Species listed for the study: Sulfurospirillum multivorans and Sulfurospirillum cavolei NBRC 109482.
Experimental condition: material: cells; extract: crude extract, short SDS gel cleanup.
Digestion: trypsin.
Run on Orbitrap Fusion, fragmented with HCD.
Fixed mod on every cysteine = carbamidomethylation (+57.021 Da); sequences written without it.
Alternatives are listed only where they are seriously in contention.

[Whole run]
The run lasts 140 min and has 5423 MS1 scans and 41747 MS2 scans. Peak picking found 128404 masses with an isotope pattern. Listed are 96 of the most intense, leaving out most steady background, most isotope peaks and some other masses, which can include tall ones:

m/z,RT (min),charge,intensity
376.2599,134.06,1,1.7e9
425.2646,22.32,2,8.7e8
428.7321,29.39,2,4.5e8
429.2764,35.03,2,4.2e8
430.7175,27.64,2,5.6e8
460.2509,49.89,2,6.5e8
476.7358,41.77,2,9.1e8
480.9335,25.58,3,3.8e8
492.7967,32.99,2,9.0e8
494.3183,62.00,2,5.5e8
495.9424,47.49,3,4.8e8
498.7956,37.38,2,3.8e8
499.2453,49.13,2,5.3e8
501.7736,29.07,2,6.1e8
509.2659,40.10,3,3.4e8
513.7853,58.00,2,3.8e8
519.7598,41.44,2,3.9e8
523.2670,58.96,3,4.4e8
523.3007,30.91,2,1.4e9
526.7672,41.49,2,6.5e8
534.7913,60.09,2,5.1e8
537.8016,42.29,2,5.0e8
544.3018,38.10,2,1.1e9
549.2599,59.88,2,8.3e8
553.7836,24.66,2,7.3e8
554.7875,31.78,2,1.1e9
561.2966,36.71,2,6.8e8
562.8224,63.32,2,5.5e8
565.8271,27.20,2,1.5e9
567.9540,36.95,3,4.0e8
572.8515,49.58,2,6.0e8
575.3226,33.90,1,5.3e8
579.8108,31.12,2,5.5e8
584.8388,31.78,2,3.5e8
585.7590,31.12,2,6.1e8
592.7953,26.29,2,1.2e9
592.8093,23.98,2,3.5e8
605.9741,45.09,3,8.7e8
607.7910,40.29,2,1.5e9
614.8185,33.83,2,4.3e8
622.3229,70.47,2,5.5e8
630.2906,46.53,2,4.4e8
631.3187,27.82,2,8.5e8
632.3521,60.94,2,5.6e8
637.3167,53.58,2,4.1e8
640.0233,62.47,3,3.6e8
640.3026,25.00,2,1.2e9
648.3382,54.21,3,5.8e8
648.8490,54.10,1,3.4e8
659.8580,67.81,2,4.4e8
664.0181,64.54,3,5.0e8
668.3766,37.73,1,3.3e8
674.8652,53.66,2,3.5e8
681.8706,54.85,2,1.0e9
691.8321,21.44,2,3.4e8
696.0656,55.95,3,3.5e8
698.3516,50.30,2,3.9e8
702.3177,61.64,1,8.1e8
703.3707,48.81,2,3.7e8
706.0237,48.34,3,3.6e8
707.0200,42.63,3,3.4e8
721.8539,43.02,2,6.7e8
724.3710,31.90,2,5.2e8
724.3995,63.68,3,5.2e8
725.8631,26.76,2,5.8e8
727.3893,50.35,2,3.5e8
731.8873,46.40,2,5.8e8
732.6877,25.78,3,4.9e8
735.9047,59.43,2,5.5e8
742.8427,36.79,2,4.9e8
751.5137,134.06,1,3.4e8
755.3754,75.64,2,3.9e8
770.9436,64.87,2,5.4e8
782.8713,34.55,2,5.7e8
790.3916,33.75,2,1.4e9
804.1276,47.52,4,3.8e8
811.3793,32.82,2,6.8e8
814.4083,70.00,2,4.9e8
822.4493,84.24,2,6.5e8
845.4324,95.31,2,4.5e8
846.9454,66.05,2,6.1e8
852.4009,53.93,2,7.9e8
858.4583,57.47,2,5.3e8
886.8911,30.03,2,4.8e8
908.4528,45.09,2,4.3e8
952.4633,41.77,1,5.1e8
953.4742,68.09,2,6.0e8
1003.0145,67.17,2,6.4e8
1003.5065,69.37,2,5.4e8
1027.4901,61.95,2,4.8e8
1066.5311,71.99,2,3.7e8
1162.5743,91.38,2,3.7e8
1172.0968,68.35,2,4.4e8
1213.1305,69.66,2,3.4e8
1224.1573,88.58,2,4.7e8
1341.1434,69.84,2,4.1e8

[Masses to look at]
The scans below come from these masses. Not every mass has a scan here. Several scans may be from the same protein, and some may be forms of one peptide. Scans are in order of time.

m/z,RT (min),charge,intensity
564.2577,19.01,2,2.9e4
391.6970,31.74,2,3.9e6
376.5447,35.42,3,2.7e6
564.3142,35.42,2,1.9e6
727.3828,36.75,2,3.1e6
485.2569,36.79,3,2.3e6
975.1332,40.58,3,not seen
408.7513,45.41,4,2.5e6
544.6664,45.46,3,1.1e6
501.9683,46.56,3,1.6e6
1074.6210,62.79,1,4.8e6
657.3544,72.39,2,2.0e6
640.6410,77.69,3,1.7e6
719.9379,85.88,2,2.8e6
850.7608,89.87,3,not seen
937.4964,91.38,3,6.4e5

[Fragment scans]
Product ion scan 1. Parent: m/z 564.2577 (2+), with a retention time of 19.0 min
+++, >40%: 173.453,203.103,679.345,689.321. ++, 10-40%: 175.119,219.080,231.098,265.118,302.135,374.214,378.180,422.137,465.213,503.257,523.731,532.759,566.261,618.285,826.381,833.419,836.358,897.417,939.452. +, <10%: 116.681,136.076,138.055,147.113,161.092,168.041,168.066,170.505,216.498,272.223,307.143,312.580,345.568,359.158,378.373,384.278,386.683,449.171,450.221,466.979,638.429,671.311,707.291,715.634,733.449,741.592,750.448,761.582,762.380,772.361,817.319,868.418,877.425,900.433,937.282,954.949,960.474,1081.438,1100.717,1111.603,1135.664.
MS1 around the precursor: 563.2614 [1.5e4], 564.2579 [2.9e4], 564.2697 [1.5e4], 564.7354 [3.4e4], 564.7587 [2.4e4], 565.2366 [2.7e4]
Fragment assignments: 147.113: y1 | 203.103: a2 | 231.098: b2 | 302.135: b3 | 307.143: y2 | 378.180: y3 | 449.171: b4 | 465.213: y4 | 566.261: y5 | 679.345: y6 | 762.380: y7-CH4SO | 826.381: y7 | 833.419: y8-CH4SO | 897.417: y8
Best hit: TEAM(ox)ITSACK
Match probability: 0.99
Other contenders: none close
Source protein: 3-deoxy-manno-octulosonate cytidylyltransferase (kdsB, A0AA86AMU5)

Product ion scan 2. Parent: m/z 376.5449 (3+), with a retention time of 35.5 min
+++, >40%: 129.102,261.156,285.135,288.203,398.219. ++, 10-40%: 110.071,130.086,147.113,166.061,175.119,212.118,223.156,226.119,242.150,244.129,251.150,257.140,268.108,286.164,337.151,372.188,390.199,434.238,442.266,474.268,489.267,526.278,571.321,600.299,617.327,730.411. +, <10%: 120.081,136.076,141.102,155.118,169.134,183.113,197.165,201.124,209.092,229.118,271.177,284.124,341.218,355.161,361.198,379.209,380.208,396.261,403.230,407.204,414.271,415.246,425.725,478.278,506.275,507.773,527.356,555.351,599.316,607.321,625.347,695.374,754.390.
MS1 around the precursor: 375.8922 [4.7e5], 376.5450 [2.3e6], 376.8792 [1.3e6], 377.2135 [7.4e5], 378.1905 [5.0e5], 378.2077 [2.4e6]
Fragment assignments: 110.071: Imm-H | 120.081: Imm-F | 129.102: y1-H2O | 130.086: y1-NH3 | 147.113: y1 | 244.129: y2-NH3 | 341.218: internal LQV | 372.188: y3-H2O | 379.209: internal HLQ | 380.208: b3-H2O | 390.199: y3 | 398.219: b3 | 425.725: b7-NH3^2+ | 434.238: b7^2+ | 478.278: internal HLQV | 489.267: y4 | 507.773: y8^2+ | 526.278: internal FHLQ | 599.316: y5-H2O | 600.299: y5-NH3 | 617.327: y5 | 730.411: y6
Best hit: IFHLQVENK
Match probability: 0.99
Other contenders: none close
Source protein: Uncharacterized protein (SMUL_1200, A0AA86AN12)
Probable second peptide in the scan: KIEALPADLR, 3+, precursor 375.89. Ions: 175.119: y1 | 288.203: y2 | 403.230: y3 | 442.266: b4 | 474.268: y4 | 555.351: b5 | 571.321: y5

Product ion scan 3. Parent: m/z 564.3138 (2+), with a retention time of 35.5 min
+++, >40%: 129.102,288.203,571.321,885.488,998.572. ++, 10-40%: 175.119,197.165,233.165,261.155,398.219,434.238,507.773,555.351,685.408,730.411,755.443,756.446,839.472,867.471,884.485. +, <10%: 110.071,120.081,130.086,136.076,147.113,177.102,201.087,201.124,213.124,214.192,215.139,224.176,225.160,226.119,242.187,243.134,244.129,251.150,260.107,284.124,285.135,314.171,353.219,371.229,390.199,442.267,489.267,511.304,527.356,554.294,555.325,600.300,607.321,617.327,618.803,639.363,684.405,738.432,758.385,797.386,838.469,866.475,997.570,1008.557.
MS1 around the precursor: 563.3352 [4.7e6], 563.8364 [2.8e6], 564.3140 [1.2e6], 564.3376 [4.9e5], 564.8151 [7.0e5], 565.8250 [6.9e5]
The same neutral mass as scan 2, in a different charge state and at about the same time. The peaks in common include scan 2's b3, b7^2+, y1, y3, y4, y5, y6 and y8^2+.
Fragment assignments: 110.071: Imm-H | 120.081: Imm-F | 129.102: y1-H2O | 130.086: y1-NH3 | 147.113: y1 | 233.165: a2 | 244.129: y2-NH3 | 390.199: y3 | 398.219: b3 | 434.238: b7^2+ | 489.267: y4 | 507.773: y8^2+ | 511.304: b4 | 600.300: y5-NH3 | 617.327: y5 | 639.363: b5 | 730.411: y6 | 738.432: b6 | 867.471: b7
Best hit: IFHLQVENK
Match probability: 0.99
Other contenders: none close
Source protein: Uncharacterized protein (SMUL_1200, A0AA86AN12)
Probable second peptide in the scan: KIEALPADLR, 2+, precursor 563.34. Ions: 175.119: y1 | 242.187: b2 | 288.203: y2 | 371.229: b3 | 442.267: b4 | 555.351: b5 | 571.321: y5 | 684.405: y6 | 755.443: y7 | 838.469: b8 | 884.485: y8 | 997.570: y9

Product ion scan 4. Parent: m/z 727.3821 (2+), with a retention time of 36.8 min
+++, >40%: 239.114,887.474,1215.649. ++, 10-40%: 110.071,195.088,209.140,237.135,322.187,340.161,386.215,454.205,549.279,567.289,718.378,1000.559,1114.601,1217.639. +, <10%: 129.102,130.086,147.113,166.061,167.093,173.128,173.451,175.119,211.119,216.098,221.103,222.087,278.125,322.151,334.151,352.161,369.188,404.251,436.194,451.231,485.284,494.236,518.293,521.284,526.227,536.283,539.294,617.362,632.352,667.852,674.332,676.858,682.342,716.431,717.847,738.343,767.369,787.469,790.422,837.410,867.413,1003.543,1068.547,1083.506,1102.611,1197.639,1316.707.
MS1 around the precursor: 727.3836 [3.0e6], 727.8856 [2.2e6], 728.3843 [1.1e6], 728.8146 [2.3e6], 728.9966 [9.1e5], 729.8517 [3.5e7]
Fragment assignments: 110.071: Imm-H | 129.102: y1-H2O | 130.086: y1-NH3 | 147.113: y1 | 209.140: a2 | 237.135: b2 | 334.151: b3-H2O | 352.161: b3 | 404.251: y4 | 451.231: b4 | 518.293: y5 | 617.362: y6 | 716.431: y7 | 718.378: p-H2O^2+ | 738.343: b7 | 787.469: y8 | 837.410: b8 | 1003.543: y10 | 1102.611: y11 | 1217.639: y12 | 1316.707: y13
Best hit: HVDVSEAVVNSGIK
Match probability: 0.90
Other contenders: none close
Source protein: Rhodanese-like domain-containing protein (SMUL_2020, A0AA86E044)
Probable second peptide in the scan: THTNLPASFVPNR, 2+, precursor 727.38. Ions: 175.119: y1 | 239.114: b2 | 340.161: b3 | 386.215: y3 | 454.205: b4 | 485.284: y4 | 567.289: b5 | 632.352: y5 | 790.422: y7 | 887.474: y8 | 1000.559: y9 | 1068.547: b10 | 1114.601: y10 | 1215.649: y11

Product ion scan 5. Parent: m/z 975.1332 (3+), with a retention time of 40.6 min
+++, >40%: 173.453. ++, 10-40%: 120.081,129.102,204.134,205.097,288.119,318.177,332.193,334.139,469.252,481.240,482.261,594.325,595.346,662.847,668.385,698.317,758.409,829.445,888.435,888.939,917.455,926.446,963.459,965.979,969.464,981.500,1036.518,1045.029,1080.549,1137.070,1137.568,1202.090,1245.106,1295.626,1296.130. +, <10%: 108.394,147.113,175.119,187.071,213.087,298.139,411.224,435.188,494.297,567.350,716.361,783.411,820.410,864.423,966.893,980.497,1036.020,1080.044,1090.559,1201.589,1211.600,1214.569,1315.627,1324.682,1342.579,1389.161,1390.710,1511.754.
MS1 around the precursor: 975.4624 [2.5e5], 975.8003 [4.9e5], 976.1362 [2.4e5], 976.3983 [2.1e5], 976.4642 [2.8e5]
Fragment assignments: 120.081: Imm-F | 129.102: y1-H2O | 147.113: y1 | 205.097: b2 | 288.119: internal GET | 332.193: y3 | 334.139: b3 | 435.188: b4 | 469.252: y4 | 662.847: y12^2+ | 668.385: y6 | 698.317: b13-H2O^2+ | 783.411: y7 | 888.435: y16^2+ | 888.939: y16^2+ M+1 | 969.464: p-NH3^3+ | 980.497: y18^2+ | 1036.020: y19-NH3^2+ | 1036.518: y19-NH3^2+ M+1 | 1080.044: y20^2+ | 1080.549: y20^2+ M+1 | 1137.070: y21^2+ | 1137.568: y21^2+ M+1 | 1201.589: y22^2+ | 1211.600: y11 | 1245.106: y23^2+ | 1295.626: y24^2+ | 1296.130: y24^2+ M+1 | 1324.682: y12
Best hit: FGETSENAQAIHQADLGEEIDKAHNAK
Match probability: 0.99
Other contenders: none close
Source protein: Uncharacterized protein (SMUL_1200, A0AA86AN12)

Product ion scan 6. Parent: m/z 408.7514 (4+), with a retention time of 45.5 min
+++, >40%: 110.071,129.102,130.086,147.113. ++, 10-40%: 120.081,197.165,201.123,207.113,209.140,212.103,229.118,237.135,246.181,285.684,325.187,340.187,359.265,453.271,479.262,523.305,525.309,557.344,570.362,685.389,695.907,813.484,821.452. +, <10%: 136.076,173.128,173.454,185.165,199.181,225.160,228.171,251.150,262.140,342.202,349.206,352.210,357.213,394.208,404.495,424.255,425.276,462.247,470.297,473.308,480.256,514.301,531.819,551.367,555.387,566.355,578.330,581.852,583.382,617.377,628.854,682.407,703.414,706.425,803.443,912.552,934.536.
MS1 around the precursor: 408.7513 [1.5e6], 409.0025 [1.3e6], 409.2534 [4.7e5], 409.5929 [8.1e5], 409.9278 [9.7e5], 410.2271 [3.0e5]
Fragment assignments: 110.071: Imm-H | 129.102: y1-H2O | 130.086: y1-NH3 | 147.113: y1 | 201.123: internal ID-CO | 209.140: internal HV-CO | 212.103: internal PN | 225.160: b2-NH3 | 228.171: y2-H2O | 229.118: internal ID | 237.135: internal HV | 246.181: y2 | 251.150: internal LH | 285.684: y5^2+ | 325.187: internal PNL | 340.187: b3-NH3 | 342.202: internal IDL | 352.210: b6-NH3^2+ | 357.213: b3 | 359.265: y3 | 404.495: p-NH3^4+ | 424.255: internal PNLV | 453.271: b4-NH3 | 470.297: b4 | 473.308: y4 | 479.262: internal DLLH | 480.256: internal HVKD | 523.305: b9-NH3^2+ | 525.309: y9^2+ | 531.819: b9^2+ | 555.387: a5 | 566.355: b5-NH3 | 570.362: y5 | 581.852: y10^2+ | 583.382: b5 | 628.854: b11-NH3^2+ | 685.389: y6 | 695.907: y12^2+ | 703.414: b6-NH3 | 813.484: y7 | 912.552: y8
Best hit: KIDLLHVKDPNLVK
Match probability: 0.99
Other contenders: none close
Source protein: 3-deoxy-manno-octulosonate cytidylyltransferase (kdsB, A0AA86AMU5)

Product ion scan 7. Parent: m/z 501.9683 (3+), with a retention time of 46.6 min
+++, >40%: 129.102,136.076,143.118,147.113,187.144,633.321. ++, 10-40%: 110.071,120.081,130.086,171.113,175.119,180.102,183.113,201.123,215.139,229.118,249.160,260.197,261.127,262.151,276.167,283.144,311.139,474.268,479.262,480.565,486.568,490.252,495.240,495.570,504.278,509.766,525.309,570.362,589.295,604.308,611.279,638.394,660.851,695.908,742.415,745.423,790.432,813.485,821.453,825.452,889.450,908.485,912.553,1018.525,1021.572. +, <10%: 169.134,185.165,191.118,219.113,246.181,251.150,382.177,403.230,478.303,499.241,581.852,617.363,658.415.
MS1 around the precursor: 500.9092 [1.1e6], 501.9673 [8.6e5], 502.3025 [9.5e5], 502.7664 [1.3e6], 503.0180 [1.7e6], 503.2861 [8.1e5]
Compared with scan 6, this peptide measures about 128.09 Da lighter. Shared peaks include scan 6's y1, y2, y5, y7, y8, y9^2+, y10^2+ and y12^2+. Shifted by that mass: that scan's b3 to 229.118 (b2 here).
Fragment assignments: 110.071: Imm-H | 129.102: y1-H2O | 130.086: y1-NH3 | 147.113: y1 | 201.123: a2 | 229.118: b2 | 246.181: y2 | 479.262: internal DLLH | 525.309: y9^2+ | 570.362: y5 | 581.852: y10^2+ | 638.394: y11^2+ | 695.908: y12^2+ | 813.485: y7 | 912.553: y8
Best hit: IDLLHVKDPNLVK
Match probability: 0.99
Other contenders: none close
Source protein: 3-deoxy-manno-octulosonate cytidylyltransferase (kdsB, A0AA86AMU5)
Probable second peptide in the scan: VAFYLYQNDKLK, 3+, precursor 501.27. Ions: 171.113: b2 | 260.197: y2 | 617.363: y5 | 745.423: y6 | 908.485: y7 | 1021.572: y8

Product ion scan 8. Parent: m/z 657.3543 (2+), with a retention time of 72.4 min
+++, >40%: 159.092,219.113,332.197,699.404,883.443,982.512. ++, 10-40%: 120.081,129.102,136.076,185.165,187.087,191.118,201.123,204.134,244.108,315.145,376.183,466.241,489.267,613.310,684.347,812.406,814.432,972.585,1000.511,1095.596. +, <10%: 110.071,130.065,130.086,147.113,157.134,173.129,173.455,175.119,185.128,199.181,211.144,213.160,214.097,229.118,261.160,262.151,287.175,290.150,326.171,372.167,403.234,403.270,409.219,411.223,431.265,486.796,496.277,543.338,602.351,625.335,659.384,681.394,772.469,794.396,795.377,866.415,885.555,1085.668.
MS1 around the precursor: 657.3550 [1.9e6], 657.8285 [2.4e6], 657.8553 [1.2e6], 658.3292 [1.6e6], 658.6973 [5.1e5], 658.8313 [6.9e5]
Fragment assignments: 120.081: Imm-F | 175.119: y1 | 185.165: internal LV-CO | 191.118: a2 | 213.160: internal LV | 219.113: b2 | 261.160: internal FL | 262.151: y2 | 332.197: b3 | 403.270: a4 | 409.219: y3 | 431.265: b4 | 466.241: y4 | 613.310: y5 | 684.347: y6 | 794.396: y7-H2O | 795.377: y7-NH3 | 812.406: y7 | 866.415: y8-NH3 | 883.443: y8 | 982.512: y9 | 1095.596: y10
Best hit: AFLVAQAFGFSR
Match probability: 0.99
Other contenders: none close
Source protein: Isochorismatase family protein (SMUL_0060, A0AA86AKP6)
Probable second peptide in the scan: AGWWDPLIGDGK, 2+, precursor 657.83. Ions: 147.113: y1 | 204.134: y2 | 315.145: b3 | 376.183: y4 | 489.267: y5 | 602.351: y6 | 699.404: y7 | 814.432: y8 | 1000.511: y9

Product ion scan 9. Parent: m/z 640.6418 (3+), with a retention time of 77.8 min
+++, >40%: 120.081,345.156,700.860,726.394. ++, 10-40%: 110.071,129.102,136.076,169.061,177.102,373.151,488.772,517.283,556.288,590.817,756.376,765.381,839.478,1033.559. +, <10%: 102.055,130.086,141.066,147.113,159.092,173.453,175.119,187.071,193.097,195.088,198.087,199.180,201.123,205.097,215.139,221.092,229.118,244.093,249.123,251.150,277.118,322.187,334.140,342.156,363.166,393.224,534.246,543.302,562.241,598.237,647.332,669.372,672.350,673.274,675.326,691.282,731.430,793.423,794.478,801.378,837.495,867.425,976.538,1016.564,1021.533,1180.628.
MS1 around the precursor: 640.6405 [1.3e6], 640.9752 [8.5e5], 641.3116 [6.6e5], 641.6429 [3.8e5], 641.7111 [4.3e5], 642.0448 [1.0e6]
Fragment assignments: 102.055: a1 | 110.071: Imm-H | 120.081: Imm-F | 136.076: Imm-Y | 169.061: b2-H2O | 175.119: y1 | 177.102: internal GF-CO | 187.071: b2 | 193.097: internal GY-CO | 195.088: internal GH | 205.097: internal GF | 221.092: internal GY | 244.093: b3 | 249.123: internal FE-CO | 251.150: internal HL | 277.118: internal FE | 322.187: y2 | 334.140: internal GFE | 342.156: internal FGH | 373.151: b4-H2O | 393.224: y3 | 488.772: y8^2+ | 517.283: y9^2+ | 556.288: y4 | 590.817: y10^2+ | 669.372: y5 | 672.350: y11^2+ | 700.860: y12^2+ | 726.394: y6 | 756.376: y13-H2O^2+ | 765.381: y13^2+ | 839.478: y7 | 867.425: y15^2+ | 976.538: y8 | 1033.559: y9 | 1180.628: y10
Best hit: EGGFEGYFGHLGIYAFR
Match probability: 0.99
Other contenders: none close
Source protein: 3-deoxy-manno-octulosonate cytidylyltransferase (kdsB, A0AA86AMU5)

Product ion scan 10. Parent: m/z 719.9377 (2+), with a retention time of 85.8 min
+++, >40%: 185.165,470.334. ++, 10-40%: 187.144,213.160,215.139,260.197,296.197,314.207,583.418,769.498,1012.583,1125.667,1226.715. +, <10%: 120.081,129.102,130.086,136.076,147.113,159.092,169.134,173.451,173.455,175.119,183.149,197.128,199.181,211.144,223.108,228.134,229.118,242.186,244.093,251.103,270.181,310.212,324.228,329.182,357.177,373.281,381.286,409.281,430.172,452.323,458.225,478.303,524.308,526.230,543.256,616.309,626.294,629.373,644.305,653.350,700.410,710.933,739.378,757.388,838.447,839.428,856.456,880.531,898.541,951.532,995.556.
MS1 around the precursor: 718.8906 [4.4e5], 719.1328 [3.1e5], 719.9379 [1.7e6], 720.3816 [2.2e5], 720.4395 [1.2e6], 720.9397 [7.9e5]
Fragment assignments: 129.102: y1-H2O | 130.086: y1-NH3 | 147.113: y1 | 159.092: Imm-W | 183.149: internal IP-CO | 185.165: a2 | 187.144: internal LT-CO | 197.128: internal LT-H2O | 211.144: internal IP | 213.160: b2 | 215.139: internal LT | 228.134: internal LN | 242.186: y2-H2O | 244.093: internal NE | 260.197: y2 | 296.197: b3-H2O | 314.207: b3 | 324.228: internal IPL | 329.182: internal TLN | 357.177: internal LNE | 373.281: y3 | 409.281: b4-H2O | 430.172: internal NEW | 452.323: y4-H2O | 458.225: internal TLNE | 470.334: y4 | 524.308: b5-NH3 | 543.256: internal LNEW | 583.418: y5 | 653.350: b6-NH3 | 710.933: p-H2O^2+ | 769.498: y6 | 838.447: b7-H2O | 839.428: b7-NH3 | 856.456: b7 | 880.531: y7-H2O | 898.541: y7 | 951.532: b8-H2O | 995.556: y8-NH3 | 1012.583: y8 | 1125.667: y9 | 1226.715: y10
Best hit: VLTLNEWIPLLK
Match probability: 0.99
Other contenders: none close
Source protein: Isochorismatase family protein (SMUL_0060, A0AA86AKP6)

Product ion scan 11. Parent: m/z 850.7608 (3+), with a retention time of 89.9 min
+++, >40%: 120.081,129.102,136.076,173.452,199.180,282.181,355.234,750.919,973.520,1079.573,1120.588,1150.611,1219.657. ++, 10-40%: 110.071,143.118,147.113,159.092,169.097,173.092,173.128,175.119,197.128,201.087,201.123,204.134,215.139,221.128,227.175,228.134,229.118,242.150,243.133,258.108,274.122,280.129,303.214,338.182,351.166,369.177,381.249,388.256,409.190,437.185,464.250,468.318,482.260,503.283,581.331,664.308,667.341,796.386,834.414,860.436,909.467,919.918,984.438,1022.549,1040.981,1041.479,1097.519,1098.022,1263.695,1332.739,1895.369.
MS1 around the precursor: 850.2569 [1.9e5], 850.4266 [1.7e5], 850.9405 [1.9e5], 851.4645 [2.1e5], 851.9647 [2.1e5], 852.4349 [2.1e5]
Fragment assignments: none
Best hit: no reliable match
A peptide near this m/z would explain some peaks: EAPAIVFIDEIDAIGK, 2+, precursor 850.96. Ions: 147.113: y1 | 201.087: b2 | 204.134: y2 | 369.177: b4 | 388.256: y4 | 482.260: b5 | 503.283: y5 | 581.331: b6 | 860.436: y8 | 973.520: y9 | 1120.588: y10 | 1219.657: y11 | 1332.739: y12

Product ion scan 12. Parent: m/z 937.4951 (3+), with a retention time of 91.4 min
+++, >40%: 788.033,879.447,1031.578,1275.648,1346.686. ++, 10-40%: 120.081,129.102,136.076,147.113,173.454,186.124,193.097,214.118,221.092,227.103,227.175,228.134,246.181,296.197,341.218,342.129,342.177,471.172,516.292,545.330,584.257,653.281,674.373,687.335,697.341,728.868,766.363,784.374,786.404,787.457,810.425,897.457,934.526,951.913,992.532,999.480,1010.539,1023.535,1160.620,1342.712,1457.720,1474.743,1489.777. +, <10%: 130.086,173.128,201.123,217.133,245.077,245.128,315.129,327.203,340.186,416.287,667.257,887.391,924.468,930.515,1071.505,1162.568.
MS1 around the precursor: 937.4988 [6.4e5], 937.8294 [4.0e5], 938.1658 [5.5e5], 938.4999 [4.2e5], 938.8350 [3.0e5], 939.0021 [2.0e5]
Fragment assignments: 120.081: Imm-F | 129.102: y1-H2O | 130.086: y1-NH3 | 147.113: y1 | 173.128: y3^2+ | 186.124: internal NV-CO | 201.123: b2 | 214.118: internal NV | 217.133: internal PF-CO | 227.103: internal PE | 227.175: internal II | 228.134: internal IN | 245.077: internal ED | 245.128: internal PF | 246.181: y2 | 296.197: b3-H2O | 315.129: internal QAD | 327.203: internal INV | 340.186: internal LPE | 341.218: internal IIN | 342.129: internal PED | 342.177: internal NVQ | 416.287: y4 | 471.172: internal PEDE | 516.292: y9^2+ | 545.330: y5 | 584.257: internal PEDEI | 674.373: y6 | 687.335: internal PFIEEA | 697.341: internal PEDEII | 728.868: y13-H2O^2+ | 766.363: b7-H2O | 784.374: b7 | 787.457: y7 | 879.447: b8-H2O | 897.457: b8 | 934.526: y8 | 992.532: b9-H2O | 1010.539: b9 | 1031.578: y9 | 1160.620: y10 | 1275.648: y11 | 1346.686: y12 | 1457.720: y13-NH3 | 1474.743: y13
Best hit: LSLPEDEIIINVQADEPFIEEAVVK
Match probability: 0.99
Other contenders: none close
Source protein: 3-deoxy-manno-octulosonate cytidylyltransferase (kdsB, A0AA86AMU5)

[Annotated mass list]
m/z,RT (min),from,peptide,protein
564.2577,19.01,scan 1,TEAM(ox)ITSACK,kdsB
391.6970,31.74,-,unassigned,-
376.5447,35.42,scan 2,IFHLQVENK,Uncharacterized protein (A0AA86AN12)
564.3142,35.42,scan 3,IFHLQVENK,Uncharacterized protein (A0AA86AN12)
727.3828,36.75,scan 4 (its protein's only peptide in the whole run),HVDVSEAVVNSGIK,Rhodanese-like domain-containing protein (A0AA86E044) (rests on one peptide)
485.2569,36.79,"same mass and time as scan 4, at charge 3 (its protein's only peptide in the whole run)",HVDVSEAVVNSGIK,Rhodanese-like domain-containing protein (A0AA86E044) (rests on one peptide)
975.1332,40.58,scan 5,FGETSENAQAIHQADLGEEIDKAHNAK,Uncharacterized protein (A0AA86AN12)
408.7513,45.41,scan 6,KIDLLHVKDPNLVK,kdsB
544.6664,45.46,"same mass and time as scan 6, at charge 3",KIDLLHVKDPNLVK,kdsB
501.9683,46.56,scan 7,IDLLHVKDPNLVK,kdsB
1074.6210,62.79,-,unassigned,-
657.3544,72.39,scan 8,AFLVAQAFGFSR,Isochorismatase family protein (A0AA86AKP6)
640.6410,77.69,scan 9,EGGFEGYFGHLGIYAFR,kdsB
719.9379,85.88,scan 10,VLTLNEWIPLLK,Isochorismatase family protein (A0AA86AKP6)
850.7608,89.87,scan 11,unassigned,-
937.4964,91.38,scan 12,LSLPEDEIIINVQADEPFIEEAVVK,kdsB

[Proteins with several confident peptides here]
- Scans 1, 6, 7, 9 and 12: 5 peptides of 3-deoxy-manno-octulosonate cytidylyltransferase (kdsB, A0AA86AMU5). These scans cover residues 81-105, 114-137 and 159-175 of its 234 residues.
- Scans 2, 3 and 5: 2 peptides of Uncharacterized protein (SMUL_1200, A0AA86AN12). These scans cover residues 4-12 and 50-76 of its 102 residues.
- Scans 8 and 10: 2 peptides of Isochorismatase family protein (SMUL_0060, A0AA86AKP6). These scans cover residues 160-183 of its 185 residues.